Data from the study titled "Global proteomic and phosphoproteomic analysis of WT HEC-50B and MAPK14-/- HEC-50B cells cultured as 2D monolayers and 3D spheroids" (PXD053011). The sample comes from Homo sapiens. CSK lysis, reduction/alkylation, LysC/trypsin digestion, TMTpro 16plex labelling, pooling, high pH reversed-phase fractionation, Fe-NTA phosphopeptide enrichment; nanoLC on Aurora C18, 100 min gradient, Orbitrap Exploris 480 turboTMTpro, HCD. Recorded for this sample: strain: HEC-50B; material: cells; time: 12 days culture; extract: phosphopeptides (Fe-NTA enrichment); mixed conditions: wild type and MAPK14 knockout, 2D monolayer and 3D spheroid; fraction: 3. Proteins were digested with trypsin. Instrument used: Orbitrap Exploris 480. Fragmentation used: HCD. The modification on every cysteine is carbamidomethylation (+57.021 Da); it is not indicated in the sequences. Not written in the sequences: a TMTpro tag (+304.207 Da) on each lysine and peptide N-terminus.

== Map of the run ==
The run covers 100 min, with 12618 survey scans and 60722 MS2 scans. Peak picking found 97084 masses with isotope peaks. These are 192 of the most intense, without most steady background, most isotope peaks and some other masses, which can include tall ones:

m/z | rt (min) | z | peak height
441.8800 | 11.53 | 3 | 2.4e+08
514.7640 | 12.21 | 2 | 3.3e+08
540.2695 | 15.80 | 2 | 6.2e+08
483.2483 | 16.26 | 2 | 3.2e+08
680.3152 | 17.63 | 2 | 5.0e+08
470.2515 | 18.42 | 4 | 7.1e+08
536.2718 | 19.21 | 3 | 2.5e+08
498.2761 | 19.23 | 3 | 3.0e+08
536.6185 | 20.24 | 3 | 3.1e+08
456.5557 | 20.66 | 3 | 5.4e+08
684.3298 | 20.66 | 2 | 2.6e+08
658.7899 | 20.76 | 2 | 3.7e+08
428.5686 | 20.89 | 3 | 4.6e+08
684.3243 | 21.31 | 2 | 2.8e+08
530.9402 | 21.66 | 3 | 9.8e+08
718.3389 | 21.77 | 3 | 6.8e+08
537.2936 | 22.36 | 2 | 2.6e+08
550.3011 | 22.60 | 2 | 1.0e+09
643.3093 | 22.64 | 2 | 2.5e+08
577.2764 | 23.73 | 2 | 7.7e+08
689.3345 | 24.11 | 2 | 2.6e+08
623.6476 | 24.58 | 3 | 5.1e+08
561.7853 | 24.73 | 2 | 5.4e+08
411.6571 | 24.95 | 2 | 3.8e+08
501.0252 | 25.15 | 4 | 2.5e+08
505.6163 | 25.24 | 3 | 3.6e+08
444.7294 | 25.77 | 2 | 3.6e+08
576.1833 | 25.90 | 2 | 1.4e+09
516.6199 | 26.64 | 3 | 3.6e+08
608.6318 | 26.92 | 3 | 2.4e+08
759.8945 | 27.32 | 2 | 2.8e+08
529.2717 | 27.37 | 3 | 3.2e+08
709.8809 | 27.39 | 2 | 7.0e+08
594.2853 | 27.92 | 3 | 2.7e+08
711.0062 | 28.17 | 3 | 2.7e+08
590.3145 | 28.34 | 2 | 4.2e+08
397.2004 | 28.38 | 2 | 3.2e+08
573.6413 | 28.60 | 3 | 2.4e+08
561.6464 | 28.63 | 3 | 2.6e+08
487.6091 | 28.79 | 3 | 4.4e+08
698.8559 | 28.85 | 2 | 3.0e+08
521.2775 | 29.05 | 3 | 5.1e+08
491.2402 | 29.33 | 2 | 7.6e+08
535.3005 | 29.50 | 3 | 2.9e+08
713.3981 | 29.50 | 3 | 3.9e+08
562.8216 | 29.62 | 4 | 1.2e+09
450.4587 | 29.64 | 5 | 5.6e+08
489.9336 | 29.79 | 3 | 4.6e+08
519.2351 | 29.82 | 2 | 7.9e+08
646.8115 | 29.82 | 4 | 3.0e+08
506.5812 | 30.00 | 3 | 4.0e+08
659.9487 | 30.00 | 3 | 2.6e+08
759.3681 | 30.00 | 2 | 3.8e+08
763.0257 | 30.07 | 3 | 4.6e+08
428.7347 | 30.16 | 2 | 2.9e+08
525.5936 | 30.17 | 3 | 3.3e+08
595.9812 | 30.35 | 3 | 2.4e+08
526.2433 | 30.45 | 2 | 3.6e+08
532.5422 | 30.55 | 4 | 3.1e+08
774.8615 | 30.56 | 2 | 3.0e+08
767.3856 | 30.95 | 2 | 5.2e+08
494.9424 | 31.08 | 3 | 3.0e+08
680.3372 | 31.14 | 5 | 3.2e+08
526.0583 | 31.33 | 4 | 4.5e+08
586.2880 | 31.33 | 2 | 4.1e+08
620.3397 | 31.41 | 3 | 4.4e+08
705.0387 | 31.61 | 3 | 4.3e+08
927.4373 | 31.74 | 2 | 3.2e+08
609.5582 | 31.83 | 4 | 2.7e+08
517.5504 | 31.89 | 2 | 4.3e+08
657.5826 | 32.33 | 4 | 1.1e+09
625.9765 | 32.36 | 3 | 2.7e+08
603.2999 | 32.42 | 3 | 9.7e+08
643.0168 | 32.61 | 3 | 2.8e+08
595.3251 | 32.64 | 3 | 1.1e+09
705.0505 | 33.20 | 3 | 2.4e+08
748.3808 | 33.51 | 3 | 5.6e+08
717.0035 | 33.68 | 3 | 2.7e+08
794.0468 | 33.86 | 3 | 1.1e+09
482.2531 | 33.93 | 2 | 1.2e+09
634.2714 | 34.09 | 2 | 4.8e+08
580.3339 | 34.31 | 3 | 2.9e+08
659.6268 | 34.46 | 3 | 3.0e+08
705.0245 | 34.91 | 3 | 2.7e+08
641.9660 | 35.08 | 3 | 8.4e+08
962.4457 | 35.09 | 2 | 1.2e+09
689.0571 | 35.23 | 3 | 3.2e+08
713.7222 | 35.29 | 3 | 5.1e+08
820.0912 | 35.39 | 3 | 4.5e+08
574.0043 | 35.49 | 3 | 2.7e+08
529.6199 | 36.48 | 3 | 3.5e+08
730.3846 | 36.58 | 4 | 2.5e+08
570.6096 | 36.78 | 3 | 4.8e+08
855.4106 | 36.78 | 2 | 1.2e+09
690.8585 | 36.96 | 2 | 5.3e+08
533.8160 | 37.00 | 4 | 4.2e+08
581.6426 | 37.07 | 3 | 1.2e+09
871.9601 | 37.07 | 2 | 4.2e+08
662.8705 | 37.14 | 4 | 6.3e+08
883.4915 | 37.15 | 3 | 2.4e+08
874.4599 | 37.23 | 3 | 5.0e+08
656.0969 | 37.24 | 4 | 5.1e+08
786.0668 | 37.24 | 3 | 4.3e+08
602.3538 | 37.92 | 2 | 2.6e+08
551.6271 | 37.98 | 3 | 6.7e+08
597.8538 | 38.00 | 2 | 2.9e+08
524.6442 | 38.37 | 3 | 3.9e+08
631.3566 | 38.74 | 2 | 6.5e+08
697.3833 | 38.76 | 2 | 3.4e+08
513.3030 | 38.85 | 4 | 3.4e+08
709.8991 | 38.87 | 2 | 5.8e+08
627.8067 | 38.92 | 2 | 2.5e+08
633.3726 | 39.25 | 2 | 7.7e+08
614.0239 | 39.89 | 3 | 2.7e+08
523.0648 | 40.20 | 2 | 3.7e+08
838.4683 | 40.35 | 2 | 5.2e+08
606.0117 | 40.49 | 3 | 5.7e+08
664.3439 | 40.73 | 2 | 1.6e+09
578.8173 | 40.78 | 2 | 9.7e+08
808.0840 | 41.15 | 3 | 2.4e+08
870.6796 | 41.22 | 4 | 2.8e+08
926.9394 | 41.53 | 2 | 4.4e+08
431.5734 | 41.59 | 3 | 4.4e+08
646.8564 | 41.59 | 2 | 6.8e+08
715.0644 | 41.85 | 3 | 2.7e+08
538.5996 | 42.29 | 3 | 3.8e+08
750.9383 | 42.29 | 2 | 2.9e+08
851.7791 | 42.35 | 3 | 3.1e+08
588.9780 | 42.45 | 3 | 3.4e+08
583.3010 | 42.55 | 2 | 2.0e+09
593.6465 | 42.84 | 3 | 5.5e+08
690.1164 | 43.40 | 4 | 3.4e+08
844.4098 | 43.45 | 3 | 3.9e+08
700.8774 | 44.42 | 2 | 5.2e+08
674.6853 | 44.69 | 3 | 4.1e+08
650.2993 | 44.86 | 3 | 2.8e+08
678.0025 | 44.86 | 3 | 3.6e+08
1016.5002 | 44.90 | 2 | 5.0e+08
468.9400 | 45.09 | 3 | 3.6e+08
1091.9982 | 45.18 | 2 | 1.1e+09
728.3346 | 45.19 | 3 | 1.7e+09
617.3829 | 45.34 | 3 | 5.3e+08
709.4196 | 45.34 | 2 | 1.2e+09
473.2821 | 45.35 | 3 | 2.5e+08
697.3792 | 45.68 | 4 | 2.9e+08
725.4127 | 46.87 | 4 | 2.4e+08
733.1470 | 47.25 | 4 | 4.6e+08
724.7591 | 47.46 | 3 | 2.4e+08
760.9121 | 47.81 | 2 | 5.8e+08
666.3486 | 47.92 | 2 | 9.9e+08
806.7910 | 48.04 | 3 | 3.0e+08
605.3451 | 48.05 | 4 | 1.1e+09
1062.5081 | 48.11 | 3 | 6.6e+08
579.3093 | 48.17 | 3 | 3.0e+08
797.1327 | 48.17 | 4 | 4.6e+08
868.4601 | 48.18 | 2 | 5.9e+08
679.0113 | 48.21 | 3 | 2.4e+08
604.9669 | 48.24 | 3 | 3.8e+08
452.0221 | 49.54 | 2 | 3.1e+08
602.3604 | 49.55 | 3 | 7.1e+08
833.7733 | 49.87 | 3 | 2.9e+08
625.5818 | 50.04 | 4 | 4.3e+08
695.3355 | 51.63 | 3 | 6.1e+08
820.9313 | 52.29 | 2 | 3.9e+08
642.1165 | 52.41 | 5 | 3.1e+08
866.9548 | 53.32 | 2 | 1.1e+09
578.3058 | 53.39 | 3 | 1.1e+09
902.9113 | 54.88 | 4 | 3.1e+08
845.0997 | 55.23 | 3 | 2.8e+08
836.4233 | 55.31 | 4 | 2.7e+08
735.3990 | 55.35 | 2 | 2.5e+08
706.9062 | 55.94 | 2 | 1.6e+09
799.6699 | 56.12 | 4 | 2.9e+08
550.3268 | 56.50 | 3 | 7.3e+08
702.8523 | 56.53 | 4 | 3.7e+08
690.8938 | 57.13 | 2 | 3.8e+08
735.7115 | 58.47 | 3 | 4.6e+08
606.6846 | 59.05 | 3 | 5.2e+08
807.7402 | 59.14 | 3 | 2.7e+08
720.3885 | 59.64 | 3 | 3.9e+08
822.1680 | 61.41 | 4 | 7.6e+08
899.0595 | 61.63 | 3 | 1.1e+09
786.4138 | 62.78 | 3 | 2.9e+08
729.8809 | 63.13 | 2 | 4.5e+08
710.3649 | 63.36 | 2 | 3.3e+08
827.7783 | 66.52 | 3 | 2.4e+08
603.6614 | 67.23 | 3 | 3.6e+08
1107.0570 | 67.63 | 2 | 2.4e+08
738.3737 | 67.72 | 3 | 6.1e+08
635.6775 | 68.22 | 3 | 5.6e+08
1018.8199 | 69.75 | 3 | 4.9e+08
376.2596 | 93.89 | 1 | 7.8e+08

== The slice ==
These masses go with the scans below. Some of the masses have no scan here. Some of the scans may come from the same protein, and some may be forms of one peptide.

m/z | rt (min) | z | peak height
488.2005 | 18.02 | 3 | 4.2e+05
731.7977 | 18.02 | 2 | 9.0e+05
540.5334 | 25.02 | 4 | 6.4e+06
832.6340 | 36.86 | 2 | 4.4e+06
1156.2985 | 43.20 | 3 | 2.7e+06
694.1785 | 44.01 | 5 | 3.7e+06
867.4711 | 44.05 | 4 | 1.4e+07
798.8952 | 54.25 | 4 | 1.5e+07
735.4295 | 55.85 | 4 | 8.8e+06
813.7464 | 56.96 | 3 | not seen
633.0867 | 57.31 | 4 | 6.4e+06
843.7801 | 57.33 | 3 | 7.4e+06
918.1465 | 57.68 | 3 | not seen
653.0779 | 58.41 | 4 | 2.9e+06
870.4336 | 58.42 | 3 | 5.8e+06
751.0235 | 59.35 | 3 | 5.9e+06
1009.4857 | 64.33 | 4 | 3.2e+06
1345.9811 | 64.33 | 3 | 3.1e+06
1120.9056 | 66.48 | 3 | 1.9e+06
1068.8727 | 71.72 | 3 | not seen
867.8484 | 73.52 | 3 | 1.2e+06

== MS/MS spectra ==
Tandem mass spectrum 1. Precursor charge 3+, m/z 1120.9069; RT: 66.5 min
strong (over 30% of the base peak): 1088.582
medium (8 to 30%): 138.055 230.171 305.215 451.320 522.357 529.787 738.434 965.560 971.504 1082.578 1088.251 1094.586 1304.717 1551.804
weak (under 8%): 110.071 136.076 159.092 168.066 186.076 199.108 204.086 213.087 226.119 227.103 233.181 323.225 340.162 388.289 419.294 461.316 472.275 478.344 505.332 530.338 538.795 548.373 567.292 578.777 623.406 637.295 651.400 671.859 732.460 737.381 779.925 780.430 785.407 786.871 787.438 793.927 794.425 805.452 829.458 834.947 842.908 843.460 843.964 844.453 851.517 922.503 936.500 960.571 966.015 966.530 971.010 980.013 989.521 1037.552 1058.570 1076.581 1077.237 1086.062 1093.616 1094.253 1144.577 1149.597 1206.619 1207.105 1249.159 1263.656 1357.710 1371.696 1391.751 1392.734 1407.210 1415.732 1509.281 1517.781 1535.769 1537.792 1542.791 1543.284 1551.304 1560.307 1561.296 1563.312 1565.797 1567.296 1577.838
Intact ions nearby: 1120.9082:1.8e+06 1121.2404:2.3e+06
Suggested sequence: RS(ph)QERDNLGMLVWSPNQNLSEAK - very strong, 99%
Interpreted peaks:
451.32 → y1
522.36 → y2
651.40 → y3
738.43 → y4
851.52 → y5
965.56 → y6
1093.62 → y7
1304.72 → y9
1391.75 → y10
1577.84 → y11
989.52 → y15^2
461.32 → b1
578.78 → b6^2
842.91 → b11^2
505.33 → y2-17
1076.58 → y7-17
538.80 → y7-17^2
1037.55 → y16-17^2
1094.59 → y17-17^2
530.34 → b2-98
787.44 → b4-98
472.28 → b5-98^2
1058.57 → b6-98
529.79 → b6-98^2
671.86 → b9-98^2
737.38 → b10-98^2
793.93 → b11-98^2
843.46 → b12-98^2
936.50 → b13-98^2
980.01 → b14-98^2
1149.60 → b17-98^2
1206.62 → b18-98^2
1088.25 → prec-98^3
340.16 → internal PNQ
567.29 → internal PNQNL
159.09 → W immonium
305.22 → whole tag
794.43 → b11-98^2 isotope
843.96 → b12-98^2 isotope
1088.58 → prec-98^3 isotope

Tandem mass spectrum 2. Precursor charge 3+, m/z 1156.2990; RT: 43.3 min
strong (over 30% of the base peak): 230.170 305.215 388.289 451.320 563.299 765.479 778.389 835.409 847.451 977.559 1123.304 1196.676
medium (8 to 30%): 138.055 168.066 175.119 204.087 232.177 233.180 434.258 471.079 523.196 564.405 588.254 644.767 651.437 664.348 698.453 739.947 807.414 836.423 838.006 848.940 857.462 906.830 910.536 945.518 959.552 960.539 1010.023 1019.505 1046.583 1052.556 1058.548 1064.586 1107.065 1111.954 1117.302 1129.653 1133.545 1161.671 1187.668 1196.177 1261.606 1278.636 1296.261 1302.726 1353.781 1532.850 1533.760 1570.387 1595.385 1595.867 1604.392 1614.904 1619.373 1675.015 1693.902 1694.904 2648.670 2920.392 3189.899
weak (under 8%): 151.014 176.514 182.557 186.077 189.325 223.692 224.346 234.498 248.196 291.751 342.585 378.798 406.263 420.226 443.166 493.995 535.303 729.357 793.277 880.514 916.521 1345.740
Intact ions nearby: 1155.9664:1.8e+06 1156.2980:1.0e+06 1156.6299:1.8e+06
Suggested sequence: EETNGPSNQKPVKS(ph)PDNSIK picked at isotope +1 - very strong, 99%
Interpreted peaks:
451.32 → y1
564.41 → y2
651.44 → y3
765.48 → y4
880.51 → y5
977.56 → y6
434.26 → b1
563.30 → b2
664.35 → b3
778.39 → b4
835.41 → b5
1019.51 → b7
1133.55 → b8
1261.61 → b9
1693.90 → b10
847.45 → b10^2
945.52 → b12^2
1161.67 → b13^2
959.55 → y6-18
960.54 → y6-17
1046.58 → y7-98
739.95 → y8-98^2
1675.02 → y10-98
838.01 → y10-98^2
1196.18 → b14-98^2
406.26 → a1
535.30 → a2
807.41 → a5
1123.30 → prec-98^3
305.22 → whole tag
1196.68 → b14-98^2 isotope
1694.90 → b10 isotope

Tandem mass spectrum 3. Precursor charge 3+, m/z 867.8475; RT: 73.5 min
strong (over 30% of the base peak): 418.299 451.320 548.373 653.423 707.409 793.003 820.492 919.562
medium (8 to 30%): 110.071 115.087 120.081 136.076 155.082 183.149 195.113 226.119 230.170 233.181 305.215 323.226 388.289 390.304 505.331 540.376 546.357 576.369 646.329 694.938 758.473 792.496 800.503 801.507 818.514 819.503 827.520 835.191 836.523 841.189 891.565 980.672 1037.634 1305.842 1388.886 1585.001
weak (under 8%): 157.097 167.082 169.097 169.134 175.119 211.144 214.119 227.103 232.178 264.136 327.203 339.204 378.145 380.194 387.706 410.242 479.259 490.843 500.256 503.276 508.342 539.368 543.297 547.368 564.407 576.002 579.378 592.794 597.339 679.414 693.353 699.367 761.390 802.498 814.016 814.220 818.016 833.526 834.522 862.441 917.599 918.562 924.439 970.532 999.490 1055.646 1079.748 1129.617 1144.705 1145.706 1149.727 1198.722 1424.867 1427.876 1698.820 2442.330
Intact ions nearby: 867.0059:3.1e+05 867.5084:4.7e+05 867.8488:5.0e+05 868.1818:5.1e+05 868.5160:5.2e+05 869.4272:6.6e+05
Suggested sequence: LSAMLVPVT(ph)PEVKPK - very strong, 99%
Interpreted peaks:
451.32 → y1
548.37 → y2
980.67 → y3
490.84 → y3^2
1079.75 → y4
540.38 → y4^2
1305.84 → y6
653.42 → y6^2
418.30 → b1
505.33 → b2
576.37 → b3
707.41 → b4
820.49 → b5
919.56 → b6
1388.89 → y7-98
694.94 → y7-98^2
1585.00 → y9-98
793.00 → y9-98^2
1198.72 → b9-98
390.30 → a1
679.41 → a4
792.50 → a5
891.57 → a6
835.19 → prec-98^3
227.10 → internal PE
378.15 → internal PVT(ph)
758.47 → internal PEVK
305.22 → whole tag

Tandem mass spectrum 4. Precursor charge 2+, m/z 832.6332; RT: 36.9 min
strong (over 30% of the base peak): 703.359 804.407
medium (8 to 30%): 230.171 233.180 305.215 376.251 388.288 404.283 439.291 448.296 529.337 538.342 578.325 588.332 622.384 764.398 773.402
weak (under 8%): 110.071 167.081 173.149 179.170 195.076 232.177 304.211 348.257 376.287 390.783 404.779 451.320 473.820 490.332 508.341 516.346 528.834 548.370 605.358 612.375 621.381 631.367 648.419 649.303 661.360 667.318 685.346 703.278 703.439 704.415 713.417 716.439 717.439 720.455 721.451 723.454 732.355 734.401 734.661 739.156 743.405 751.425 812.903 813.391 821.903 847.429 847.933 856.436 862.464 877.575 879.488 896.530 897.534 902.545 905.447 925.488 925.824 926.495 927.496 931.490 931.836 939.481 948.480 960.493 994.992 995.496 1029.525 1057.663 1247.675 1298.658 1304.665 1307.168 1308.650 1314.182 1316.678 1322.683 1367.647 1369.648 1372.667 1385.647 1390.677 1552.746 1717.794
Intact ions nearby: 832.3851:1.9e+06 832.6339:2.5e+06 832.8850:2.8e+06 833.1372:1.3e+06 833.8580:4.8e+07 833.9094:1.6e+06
Suggested sequence: no reliable match

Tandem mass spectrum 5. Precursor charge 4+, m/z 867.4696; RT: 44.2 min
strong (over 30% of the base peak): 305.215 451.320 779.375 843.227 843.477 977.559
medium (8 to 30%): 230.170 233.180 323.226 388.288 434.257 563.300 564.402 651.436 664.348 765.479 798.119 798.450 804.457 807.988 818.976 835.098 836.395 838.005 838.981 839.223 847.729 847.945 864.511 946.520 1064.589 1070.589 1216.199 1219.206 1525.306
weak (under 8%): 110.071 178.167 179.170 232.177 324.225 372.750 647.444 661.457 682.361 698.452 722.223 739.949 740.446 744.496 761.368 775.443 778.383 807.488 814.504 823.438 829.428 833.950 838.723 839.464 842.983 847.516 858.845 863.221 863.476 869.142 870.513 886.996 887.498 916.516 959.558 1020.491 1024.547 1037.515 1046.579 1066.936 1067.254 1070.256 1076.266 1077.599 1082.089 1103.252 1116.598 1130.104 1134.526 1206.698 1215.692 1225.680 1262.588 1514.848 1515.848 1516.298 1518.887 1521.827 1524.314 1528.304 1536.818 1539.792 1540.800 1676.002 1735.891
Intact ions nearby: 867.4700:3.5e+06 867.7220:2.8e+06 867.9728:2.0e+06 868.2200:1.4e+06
Suggested sequence: EETN(deam)GPS(ph)NQKPVKSPDNSIK - strong, 90%
Interpreted peaks:
451.32 → y1
564.40 → y2
651.44 → y3
765.48 → y4
977.56 → y6
1064.59 → y7
434.26 → b1
563.30 → b2
664.35 → b3
779.38 → b4
836.40 → b5
863.48 → y5-17
1046.58 → y7-18
739.95 → y8-18^2
1676.00 → y10-17
838.01 → y10-18^2
761.37 → b4-18
842.98 → prec-98^4
863.22 → prec-17^4
305.22 → whole tag
740.45 → y8-18^2 isotope

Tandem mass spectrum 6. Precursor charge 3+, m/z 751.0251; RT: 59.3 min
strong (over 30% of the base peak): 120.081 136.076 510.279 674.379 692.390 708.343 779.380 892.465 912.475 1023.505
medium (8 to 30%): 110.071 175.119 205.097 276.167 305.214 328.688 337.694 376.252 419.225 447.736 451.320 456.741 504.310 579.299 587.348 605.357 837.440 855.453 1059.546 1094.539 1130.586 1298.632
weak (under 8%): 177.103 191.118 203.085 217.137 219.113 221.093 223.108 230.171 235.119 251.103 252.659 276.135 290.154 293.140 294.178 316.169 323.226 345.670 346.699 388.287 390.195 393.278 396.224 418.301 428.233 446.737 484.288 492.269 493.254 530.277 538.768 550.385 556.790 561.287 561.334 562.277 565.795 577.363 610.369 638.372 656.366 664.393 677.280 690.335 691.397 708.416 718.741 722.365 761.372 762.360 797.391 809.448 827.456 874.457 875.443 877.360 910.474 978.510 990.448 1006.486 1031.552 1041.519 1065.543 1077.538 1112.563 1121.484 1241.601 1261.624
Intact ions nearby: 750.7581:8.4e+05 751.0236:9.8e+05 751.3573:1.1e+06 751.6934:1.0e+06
Suggested sequence: AQTSYGFAMLAES(ph)PHTR - very strong, 99%
Interpreted peaks:
175.12 → y1
276.17 → y2
510.28 → y4
677.28 → y5
877.36 → y7
990.45 → y8
1121.48 → y9
376.25 → b1
504.31 → b2
605.36 → b3
692.39 → b4
855.45 → b5
912.48 → b6
1059.55 → b7
1130.59 → b8
1261.62 → b9
492.27 → y4-18
493.25 → y4-17
579.30 → y5-98
290.15 → y5-98^2
708.34 → y6-98
779.38 → y7-98
390.20 → y7-98^2
892.47 → y8-98
446.74 → y8-98^2
1023.51 → y9-98
1094.54 → y10-98
1241.60 → y11-98
1298.63 → y12-98
587.35 → b3-18
674.38 → b4-18
837.44 → b5-18
1112.56 → b8-18
577.36 → a3
664.39 → a4
827.46 → a5
1031.55 → a7
177.10 → internal GF-28
191.12 → internal FA-28
203.09 → internal AM
205.10 → internal GF
219.11 → internal FA
221.09 → internal YG
223.11 → internal SY-28
235.12 → internal PH
251.10 → internal SY
276.14 → internal GFA
316.17 → internal AML
110.07 → H immonium
120.08 → F immonium
136.08 → Y immonium
305.21 → whole tag

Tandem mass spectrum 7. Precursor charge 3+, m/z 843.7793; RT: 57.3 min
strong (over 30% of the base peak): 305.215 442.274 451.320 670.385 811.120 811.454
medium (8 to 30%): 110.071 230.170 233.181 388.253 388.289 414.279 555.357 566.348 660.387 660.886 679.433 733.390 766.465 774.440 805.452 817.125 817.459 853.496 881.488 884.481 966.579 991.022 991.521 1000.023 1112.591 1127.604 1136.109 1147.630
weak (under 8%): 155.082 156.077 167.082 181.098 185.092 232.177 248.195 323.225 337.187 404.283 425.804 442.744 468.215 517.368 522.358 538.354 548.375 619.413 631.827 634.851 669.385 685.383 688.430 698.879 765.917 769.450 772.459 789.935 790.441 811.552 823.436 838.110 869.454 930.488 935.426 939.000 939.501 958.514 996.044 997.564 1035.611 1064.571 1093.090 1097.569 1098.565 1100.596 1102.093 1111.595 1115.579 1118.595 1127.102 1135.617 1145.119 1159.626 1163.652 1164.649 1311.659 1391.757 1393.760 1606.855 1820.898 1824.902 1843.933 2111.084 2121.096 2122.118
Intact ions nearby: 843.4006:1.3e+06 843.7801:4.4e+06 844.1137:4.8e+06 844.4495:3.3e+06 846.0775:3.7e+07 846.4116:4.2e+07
Suggested sequence: HLDVDLDRQS(ph)LSSIDK - very strong, 99%
Interpreted peaks:
451.32 → y1
566.35 → y2
679.43 → y3
766.47 → y4
853.50 → y5
966.58 → y6
823.44 → y11^2
442.27 → b1
555.36 → b2
670.39 → b3
769.45 → b4
884.48 → b5
442.74 → b5^2
997.56 → b6
1112.59 → b7
634.85 → b8^2
698.88 → b9^2
1035.61 → y7-98
1163.65 → y8-98
660.39 → y9-98^2
774.44 → y11-98^2
881.49 → y13-98^2
939.00 → y14-98^2
733.39 → b10-98^2
789.94 → b11-98^2
991.02 → b15-98^2
414.28 → a1
811.12 → prec-98^3
838.11 → prec-17^3
110.07 → H immonium
305.22 → whole tag
660.89 → y9-98^2 isotope
790.44 → b11-98^2 isotope
811.45 → prec-98^3 isotope
939.50 → y14-98^2 isotope
991.52 → b15-98^2 isotope
1164.65 → y8-98 isotope

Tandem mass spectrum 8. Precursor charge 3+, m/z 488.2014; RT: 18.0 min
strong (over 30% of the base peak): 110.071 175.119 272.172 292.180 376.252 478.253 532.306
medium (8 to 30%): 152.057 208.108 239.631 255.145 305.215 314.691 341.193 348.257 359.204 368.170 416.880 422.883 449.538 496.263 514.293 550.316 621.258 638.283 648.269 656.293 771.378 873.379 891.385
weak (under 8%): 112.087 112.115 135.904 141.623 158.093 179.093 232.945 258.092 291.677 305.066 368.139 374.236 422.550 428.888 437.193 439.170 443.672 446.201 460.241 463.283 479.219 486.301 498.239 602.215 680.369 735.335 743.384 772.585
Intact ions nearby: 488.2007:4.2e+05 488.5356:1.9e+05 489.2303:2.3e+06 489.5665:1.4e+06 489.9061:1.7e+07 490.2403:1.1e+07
Suggested sequence: ASS(ph)PCHS(ph)PR - very strong, 98%
Interpreted peaks:
175.12 → y1
272.17 → y2
439.17 → y3
376.25 → b1
463.28 → b2
158.09 → y1-17
255.15 → y2-17
341.19 → y3-98
478.25 → y4-98
239.63 → y4-98^2
638.28 → y5-98
735.34 → y6-98
368.17 → y6-98^2
532.31 → b3-98
348.26 → a1
258.09 → internal PC
305.07 → internal HS(ph)
110.07 → H immonium
112.09 → R-17 immonium
305.22 → whole tag

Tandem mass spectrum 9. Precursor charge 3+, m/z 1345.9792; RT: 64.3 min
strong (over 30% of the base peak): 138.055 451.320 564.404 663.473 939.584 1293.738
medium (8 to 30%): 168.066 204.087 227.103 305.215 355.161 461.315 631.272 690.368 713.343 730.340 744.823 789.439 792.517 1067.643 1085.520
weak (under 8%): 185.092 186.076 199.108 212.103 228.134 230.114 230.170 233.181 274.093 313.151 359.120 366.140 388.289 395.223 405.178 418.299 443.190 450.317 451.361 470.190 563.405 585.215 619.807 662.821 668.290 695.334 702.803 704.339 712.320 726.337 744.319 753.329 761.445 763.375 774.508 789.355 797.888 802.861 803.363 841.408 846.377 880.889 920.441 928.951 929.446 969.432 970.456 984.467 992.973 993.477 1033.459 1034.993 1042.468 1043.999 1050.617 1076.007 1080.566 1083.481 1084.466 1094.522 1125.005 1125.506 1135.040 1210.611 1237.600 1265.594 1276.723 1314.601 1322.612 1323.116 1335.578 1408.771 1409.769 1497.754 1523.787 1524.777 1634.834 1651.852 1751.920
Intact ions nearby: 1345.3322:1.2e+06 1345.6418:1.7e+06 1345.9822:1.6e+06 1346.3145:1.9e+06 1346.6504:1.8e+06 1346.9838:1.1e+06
Suggested sequence: RCS(ph)VTSMESTVSSGTQ(deam)TTVQDDPEQFEVIK - weak, 55% / RCS(ph)VTSMESTVSSGTQTTVQDDPEQFEVIK picked at isotope +1 - very weak, 30%
A deamidated peptide is hard to tell from a heavier isotope of the unmodified one.
Interpreted peaks for the leading candidate:
451.32 → y1
564.40 → y2
663.47 → y3
792.52 → y4
939.58 → y5
1067.64 → y6
1293.74 → y8
1408.77 → y9
1523.79 → y10
1651.85 → y11
461.32 → b1
1335.58 → b8
668.29 → b8^2
774.51 → y4-18
1050.62 → y6-17
1276.72 → y8-17
1634.83 → y11-17
690.37 → b3-98
789.44 → b4-98
395.22 → b4-98^2
970.46 → b5-18
1237.60 → b8-98
662.82 → b9-98^2
702.80 → b9-18^2
713.34 → b10-98^2
753.33 → b10-18^2
802.86 → b11-18^2
846.38 → b12-18^2
928.95 → b15-98^2
1044.00 → b17-98^2
1084.47 → b17-17^2
1094.52 → b18-98^2
1265.59 → b21-98^2
199.11 → internal PE-28
227.10 → internal PE
228.13 → internal VQ
355.16 → internal PEQ
359.12 → internal QDD
405.18 → internal EQF
470.19 → internal DPEQ
631.27 → internal PEQFE
730.34 → internal PEQFEV
305.22 → whole tag
803.36 → b11-18^2 isotope
929.45 → b15-98^2 isotope
1409.77 → y9 isotope

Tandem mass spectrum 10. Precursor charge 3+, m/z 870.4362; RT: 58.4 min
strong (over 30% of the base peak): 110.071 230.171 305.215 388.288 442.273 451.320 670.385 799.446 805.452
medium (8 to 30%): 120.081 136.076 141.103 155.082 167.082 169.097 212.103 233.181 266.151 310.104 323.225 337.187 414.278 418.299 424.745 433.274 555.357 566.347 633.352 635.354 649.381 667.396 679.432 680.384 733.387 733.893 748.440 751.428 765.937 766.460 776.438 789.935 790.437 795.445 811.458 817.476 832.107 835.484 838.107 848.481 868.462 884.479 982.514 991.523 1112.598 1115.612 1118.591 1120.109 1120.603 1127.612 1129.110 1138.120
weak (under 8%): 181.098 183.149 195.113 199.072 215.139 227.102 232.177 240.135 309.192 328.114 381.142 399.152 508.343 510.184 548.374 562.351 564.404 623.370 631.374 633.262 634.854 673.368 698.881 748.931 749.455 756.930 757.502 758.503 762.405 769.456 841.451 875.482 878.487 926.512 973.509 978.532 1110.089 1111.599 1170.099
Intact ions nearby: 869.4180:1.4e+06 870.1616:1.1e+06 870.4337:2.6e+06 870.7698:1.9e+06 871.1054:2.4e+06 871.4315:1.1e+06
Compared with scan 7, this peptide measures about 79.97 Da heavier. Recurring here: scan 7's b5, b7, b8^2, b9^2, y1, y2, y3 and y4.
Suggested sequence: HLDVDLDRQS(ph)LS(ph)SIDK - strong, 90% / HLDVDLDRQS(ph)LSS(ph)IDK - very weak, 10%
The peaks do not settle the modification site.
Interpreted peaks for the leading candidate:
451.32 → y1
566.35 → y2
679.43 → y3
766.46 → y4
442.27 → b1
555.36 → b2
670.39 → b3
769.46 → b4
884.48 → b5
1112.60 → b7
634.85 → b8^2
698.88 → b9^2
835.48 → y5-98
733.39 → b10-98^2
789.94 → b11-98^2
414.28 → a1
110.07 → H immonium
305.22 → whole tag

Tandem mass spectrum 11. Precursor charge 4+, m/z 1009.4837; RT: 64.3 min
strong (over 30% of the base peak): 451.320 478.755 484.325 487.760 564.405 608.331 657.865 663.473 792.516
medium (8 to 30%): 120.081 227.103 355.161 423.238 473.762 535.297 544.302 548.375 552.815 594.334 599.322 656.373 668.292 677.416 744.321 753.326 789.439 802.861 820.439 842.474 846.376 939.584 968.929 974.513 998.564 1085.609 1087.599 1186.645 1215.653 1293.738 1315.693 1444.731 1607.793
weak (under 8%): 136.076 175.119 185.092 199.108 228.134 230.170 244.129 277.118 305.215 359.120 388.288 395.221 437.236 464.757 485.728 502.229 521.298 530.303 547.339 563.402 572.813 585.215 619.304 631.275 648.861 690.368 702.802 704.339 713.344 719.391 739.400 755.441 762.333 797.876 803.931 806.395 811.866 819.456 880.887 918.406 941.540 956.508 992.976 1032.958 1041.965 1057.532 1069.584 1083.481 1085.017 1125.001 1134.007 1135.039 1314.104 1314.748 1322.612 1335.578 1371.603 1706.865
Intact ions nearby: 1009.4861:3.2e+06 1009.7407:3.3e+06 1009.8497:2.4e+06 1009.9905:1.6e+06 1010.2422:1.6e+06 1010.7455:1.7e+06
Suggested sequence: RCS(ph)VTSMESTVSSGTQTTVQDDPEQFEVIK - moderate, 65% / RCSVTS(ph)MESTVSSGTQTTVQDDPEQFEVIK - very weak, 20% / RCSVT(ph)SMESTVSSGTQTTVQDDPEQFEVIK - very weak, 5%
The peaks do not settle the modification site.
Interpreted peaks for the leading candidate:
451.32 → y1
564.41 → y2
663.47 → y3
792.52 → y4
939.58 → y5
1293.74 → y8
1335.58 → b8
668.29 → b8^2
762.33 → b10^2
811.87 → b11^2
1041.97 → b16^2
1371.60 → b22^2
690.37 → b3-98
789.44 → b4-98
395.22 → b4-98^2
485.73 → b5-18^2
619.30 → b8-98^2
702.80 → b9-18^2
713.34 → b10-98^2
753.33 → b10-18^2
802.86 → b11-18^2
806.40 → b12-98^2
846.38 → b12-18^2
918.41 → b14-18^2
968.93 → b15-18^2
992.98 → b16-98^2
1032.96 → b16-18^2
1083.48 → b17-18^2
1134.01 → b18-18^2
1322.61 → b22-98^2
355.16 → internal PEQ
359.12 → internal QDD
502.23 → internal PEQF
631.28 → internal PEQFE
120.08 → F immonium
305.22 → whole tag

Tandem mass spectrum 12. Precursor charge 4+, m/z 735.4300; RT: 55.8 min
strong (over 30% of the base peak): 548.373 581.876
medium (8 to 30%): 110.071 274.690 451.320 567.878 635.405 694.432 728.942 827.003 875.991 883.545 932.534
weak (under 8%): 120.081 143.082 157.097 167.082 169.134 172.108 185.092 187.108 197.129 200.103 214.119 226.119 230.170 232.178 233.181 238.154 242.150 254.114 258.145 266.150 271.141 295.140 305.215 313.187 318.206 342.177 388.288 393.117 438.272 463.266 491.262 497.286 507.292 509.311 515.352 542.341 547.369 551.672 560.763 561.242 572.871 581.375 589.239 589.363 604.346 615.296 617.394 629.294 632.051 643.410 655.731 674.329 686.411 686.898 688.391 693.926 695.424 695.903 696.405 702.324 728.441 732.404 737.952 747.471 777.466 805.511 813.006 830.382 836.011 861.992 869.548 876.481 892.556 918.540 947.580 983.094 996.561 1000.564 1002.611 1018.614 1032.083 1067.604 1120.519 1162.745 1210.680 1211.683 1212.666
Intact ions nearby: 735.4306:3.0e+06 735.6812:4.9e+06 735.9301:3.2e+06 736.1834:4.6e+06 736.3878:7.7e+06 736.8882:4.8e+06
Suggested sequence: PIQSKPQS(ph)PVIQAAAVSPK - very strong, 99%
Interpreted peaks:
451.32 → y1
548.37 → y2
274.69 → y2^2
635.41 → y3
318.21 → y3^2
805.51 → y5
947.58 → y7
515.35 → b2
643.41 → b3
1162.75 → b5
581.88 → b5^2
694.43 → b7^2
875.99 → b10^2
932.53 → b11^2
996.56 → b12^2
1032.08 → b13^2
1067.60 → b14^2
617.39 → y3-18
572.87 → b5-18^2
728.94 → b8-98^2
777.47 → b9-98^2
827.00 → b10-98^2
883.55 → b11-98^2
983.09 → b13-98^2
1018.61 → b14-98^2
143.08 → internal AA
157.10 → internal SP-28
167.08 → internal SP-18
169.13 → internal PV-28
172.11 → internal QA-28
185.09 → internal SP
187.11 → internal VS
197.13 → internal PV
200.10 → internal QA
214.12 → internal AAA
226.12 → internal PQ
242.15 → internal IQ
258.15 → internal AVS
271.14 → internal QAA
313.19 → internal IQA
342.18 → internal QAAA
393.12 → internal PQS(ph)
438.27 → internal PVIQ
509.31 → internal PVIQA
589.24 → internal PQS(ph)PV
702.32 → internal PQS(ph)PVI
305.22 → whole tag

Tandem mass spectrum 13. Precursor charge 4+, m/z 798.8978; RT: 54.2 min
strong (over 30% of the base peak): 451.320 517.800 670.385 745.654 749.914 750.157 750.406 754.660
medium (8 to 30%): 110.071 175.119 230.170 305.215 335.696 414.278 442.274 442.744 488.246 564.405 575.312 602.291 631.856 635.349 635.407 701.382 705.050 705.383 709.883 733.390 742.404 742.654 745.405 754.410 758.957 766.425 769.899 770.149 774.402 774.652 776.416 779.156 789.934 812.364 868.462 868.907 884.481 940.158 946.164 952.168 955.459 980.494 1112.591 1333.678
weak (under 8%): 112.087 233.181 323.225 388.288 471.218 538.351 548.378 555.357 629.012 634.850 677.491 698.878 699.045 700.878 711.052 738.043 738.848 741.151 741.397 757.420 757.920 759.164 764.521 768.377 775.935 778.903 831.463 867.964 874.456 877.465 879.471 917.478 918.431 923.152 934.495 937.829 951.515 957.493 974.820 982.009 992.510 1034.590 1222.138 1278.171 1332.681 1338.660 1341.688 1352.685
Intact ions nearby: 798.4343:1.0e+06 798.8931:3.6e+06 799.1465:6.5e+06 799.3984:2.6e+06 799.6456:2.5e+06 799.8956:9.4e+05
Relative to scan 10, this peptide measures about 583.28 Da heavier. Shared peaks include that scan's b1, b2, b3, b5, b7, b8^2 and b9^2. Moved by the same mass: scan 10's y1 to 1034.59 (y6 here).
Suggested sequence: HLDVDLDRQS(ph)LSS(ph)IDKNPSER - moderate, 65% / HLDVDLDRQS(ph)LS(ph)SIDKNPSER - very weak, 35%
The peaks do not settle the modification site.
Interpreted peaks for the leading candidate:
175.12 → y1
488.25 → y4
602.29 → y5
1034.59 → y6
517.80 → y6^2
575.31 → y7^2
631.86 → y8^2
442.27 → b1
555.36 → b2
670.39 → b3
335.70 → b3^2
884.48 → b5
442.74 → b5^2
1112.59 → b7
634.85 → b8^2
698.88 → b9^2
471.22 → y4-17
709.88 → y10-98^2
766.43 → y11-98^2
733.39 → b10-98^2
789.93 → b11-98^2
414.28 → a1
774.40 → prec-98^4
110.07 → H immonium
112.09 → R-17 immonium
305.22 → whole tag
635.35 → b8^2 isotope
774.65 → prec-98^4 isotope

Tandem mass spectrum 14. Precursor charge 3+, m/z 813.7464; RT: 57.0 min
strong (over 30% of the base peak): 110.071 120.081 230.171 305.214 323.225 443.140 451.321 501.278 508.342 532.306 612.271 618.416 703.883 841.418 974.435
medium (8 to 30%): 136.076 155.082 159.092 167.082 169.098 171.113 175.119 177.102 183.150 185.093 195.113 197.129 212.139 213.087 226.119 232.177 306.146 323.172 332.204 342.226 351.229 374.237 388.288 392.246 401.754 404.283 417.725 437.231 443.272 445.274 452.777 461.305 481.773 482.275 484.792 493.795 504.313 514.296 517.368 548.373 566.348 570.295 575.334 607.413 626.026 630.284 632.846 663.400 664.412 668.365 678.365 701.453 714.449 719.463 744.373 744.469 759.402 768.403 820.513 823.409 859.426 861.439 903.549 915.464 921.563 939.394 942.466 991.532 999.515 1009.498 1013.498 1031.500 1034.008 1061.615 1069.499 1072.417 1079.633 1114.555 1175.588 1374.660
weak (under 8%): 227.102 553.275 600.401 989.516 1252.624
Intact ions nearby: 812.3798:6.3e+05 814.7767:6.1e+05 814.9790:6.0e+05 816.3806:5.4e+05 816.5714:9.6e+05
Suggested sequence: VLTTTTTGFTATPSSS(ph)PGTAR picked at isotope +1 - strong, 90%
Interpreted peaks:
175.12 → y1
501.28 → y5
939.39 → y9
404.28 → b1
517.37 → b2
618.42 → b3
719.46 → b4
820.51 → b5
921.56 → b6
1079.63 → b8
570.30 → y6-98
841.42 → y9-98
942.47 → y10-98
1013.50 → y11-98
1114.56 → y12-98
600.40 → b3-18
701.45 → b4-18
903.55 → b6-18
1061.62 → b8-18
306.15 → internal TGF
120.08 → F immonium
305.21 → whole tag

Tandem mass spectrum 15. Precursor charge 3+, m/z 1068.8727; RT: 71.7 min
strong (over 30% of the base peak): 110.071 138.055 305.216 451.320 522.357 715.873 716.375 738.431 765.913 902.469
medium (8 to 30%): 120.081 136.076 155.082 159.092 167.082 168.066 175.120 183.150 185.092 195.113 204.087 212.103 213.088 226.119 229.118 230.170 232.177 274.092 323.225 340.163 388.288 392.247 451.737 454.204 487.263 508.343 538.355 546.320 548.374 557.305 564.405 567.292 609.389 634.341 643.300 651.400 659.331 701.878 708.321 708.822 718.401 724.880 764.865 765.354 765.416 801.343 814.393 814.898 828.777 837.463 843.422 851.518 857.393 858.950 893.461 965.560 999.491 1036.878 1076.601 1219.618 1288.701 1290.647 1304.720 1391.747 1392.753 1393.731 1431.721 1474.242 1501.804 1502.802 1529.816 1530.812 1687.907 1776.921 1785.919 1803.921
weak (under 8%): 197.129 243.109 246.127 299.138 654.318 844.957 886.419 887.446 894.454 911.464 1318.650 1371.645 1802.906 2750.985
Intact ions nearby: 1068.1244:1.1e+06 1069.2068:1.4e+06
Against scan 1, this peptide measures about 156.10 Da lighter. Shared peaks include scan 1's y1, y2, y3, y4, y5, y6, y9 and y10. Shifted by that mass, divided by the ion's charge: that scan's b11^2 to 764.87 (b10^2 here).
Suggested sequence: S(ph)QERDNLGMLVWSPNQNLSEAK - very strong, 99%
Interpreted peaks:
451.32 → y1
522.36 → y2
651.40 → y3
738.43 → y4
851.52 → y5
965.56 → y6
1304.72 → y9
1391.75 → y10
708.32 → b9^2
764.87 → b10^2
814.39 → b11^2
1076.60 → y7-17
902.47 → b5-98
451.74 → b5-98^2
659.33 → b9-98^2
715.87 → b10-98^2
1529.82 → b11-98
765.42 → b11-98^2
1802.91 → b13-98
340.16 → internal PNQ
454.20 → internal PNQN
567.29 → internal PNQNL
654.32 → internal PNQNLS
159.09 → W immonium
305.22 → whole tag
708.82 → b9^2 isotope
716.38 → b10-98^2 isotope
765.91 → b11-98^2 isotope
814.90 → b11^2 isotope
1530.81 → b11-98 isotope
1803.92 → b13-98 isotope

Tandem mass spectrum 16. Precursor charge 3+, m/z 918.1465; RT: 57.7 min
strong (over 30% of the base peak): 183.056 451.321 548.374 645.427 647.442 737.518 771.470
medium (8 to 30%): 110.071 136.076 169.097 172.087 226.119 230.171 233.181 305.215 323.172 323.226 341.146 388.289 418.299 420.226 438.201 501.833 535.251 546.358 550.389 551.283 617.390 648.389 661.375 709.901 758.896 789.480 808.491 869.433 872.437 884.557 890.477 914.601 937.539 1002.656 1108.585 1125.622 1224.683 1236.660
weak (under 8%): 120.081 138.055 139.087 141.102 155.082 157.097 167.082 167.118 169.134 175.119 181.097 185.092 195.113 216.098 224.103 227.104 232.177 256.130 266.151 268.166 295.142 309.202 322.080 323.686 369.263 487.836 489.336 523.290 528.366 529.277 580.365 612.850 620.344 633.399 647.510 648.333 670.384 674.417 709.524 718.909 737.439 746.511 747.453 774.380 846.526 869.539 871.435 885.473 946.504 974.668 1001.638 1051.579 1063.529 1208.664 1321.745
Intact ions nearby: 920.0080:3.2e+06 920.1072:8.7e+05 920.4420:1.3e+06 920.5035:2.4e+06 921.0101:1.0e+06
Suggested sequence: LQVYEGGGQPPPQDLPGS(ph)PK - very strong, 99%
Interpreted peaks:
451.32 → y1
548.37 → y2
758.90 → y11^2
418.30 → b1
546.36 → b2
645.43 → b3
808.49 → b4
937.54 → b5
1051.58 → b7
1236.66 → b9
617.39 → y3-98
309.20 → y3-98^2
674.42 → y4-98
771.47 → y5-98
884.56 → y6-98
1224.68 → y9-98
612.85 → y9-98^2
1321.75 → y10-98
661.38 → y10-98^2
709.90 → y11-98^2
871.44 → y14-17^2
1208.66 → a9
268.17 → internal LPG
322.08 → internal PGS(ph)
323.17 → internal QPP
341.15 → internal PQD
420.23 → internal QPPP
438.20 → internal PPQD
535.25 → internal PPPQD
551.28 → internal PPQDL
648.33 → internal PPPQDL
136.08 → Y immonium
305.22 → whole tag

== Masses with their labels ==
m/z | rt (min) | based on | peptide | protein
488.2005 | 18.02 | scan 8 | ASS(ph)PCHS(ph)PR | KIF18B
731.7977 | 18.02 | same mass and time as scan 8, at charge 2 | ASS(ph)PCHS(ph)PR | KIF18B
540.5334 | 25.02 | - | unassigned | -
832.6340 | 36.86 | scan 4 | unassigned | -
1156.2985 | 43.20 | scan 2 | EETNGPSNQKPVKS(ph)PDNSIK picked at isotope +1 | RCOR1
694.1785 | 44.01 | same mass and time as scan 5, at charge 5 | EETN(deam)GPS(ph)NQKPVKSPDNSIK | RCOR1
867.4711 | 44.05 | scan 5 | EETN(deam)GPS(ph)NQKPVKSPDNSIK | RCOR1
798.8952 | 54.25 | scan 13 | HLDVDLDRQS(ph)LSS(ph)IDKNPSER (site uncertain) | ARFGEF2
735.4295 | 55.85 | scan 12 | PIQSKPQS(ph)PVIQAAAVSPK | ARFGEF2
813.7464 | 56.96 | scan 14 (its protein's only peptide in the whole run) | VLTTTTTGFTATPSSS(ph)PGTAR picked at isotope +1 | MUC5B (rests on one peptide)
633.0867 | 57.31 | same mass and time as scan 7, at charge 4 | HLDVDLDRQS(ph)LSSIDK | ARFGEF2
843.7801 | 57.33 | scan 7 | HLDVDLDRQS(ph)LSSIDK | ARFGEF2
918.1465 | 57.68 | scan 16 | LQVYEGGGQPPPQDLPGS(ph)PK | KIF18B
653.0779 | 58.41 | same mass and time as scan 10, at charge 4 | HLDVDLDRQS(ph)LS(ph)SIDK (site uncertain) | ARFGEF2
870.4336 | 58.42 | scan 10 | HLDVDLDRQS(ph)LS(ph)SIDK (site uncertain) | ARFGEF2
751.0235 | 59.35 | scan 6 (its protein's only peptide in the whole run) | AQTSYGFAMLAES(ph)PHTR | C2CD4C (rests on one peptide)
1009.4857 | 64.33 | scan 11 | RCS(ph)VTSMESTVSSGTQTTVQDDPEQFEVIK (site uncertain) | ARFGEF2
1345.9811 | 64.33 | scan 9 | RCS(ph)VTSMESTVSSGTQ(deam)TTVQDDPEQFEVIK (uncertain) | ARFGEF2
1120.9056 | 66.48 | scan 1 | RS(ph)QERDNLGMLVWSPNQNLSEAK | RCOR1
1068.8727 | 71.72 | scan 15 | S(ph)QERDNLGMLVWSPNQNLSEAK | RCOR1
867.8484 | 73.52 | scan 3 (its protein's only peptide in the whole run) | LSAMLVPVT(ph)PEVKPK | HMGN5 (rests on one peptide)

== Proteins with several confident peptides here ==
- Scans 1, 2, 5 and 15: 3 peptides of REST corepressor 1 (RCOR1, Q9UKL0). These scans cover residues 126-148 and 447-466 of its 485 residues.
- Scans 7, 9, 10, 11, 12 and 13: 4 peptides of Brefeldin A-inhibited guanine nucleotide-exchange protein 2 (ARFGEF2, Q9Y6D5). These scans cover residues 211-229, 612-641 and 1502-1522 of its 1785 residues.
- Scans 8 and 16: 2 peptides of Kinesin-like protein KIF18B (KIF18B, Q86Y91). These scans cover residues 387-406 and 680-688 of its 852 residues.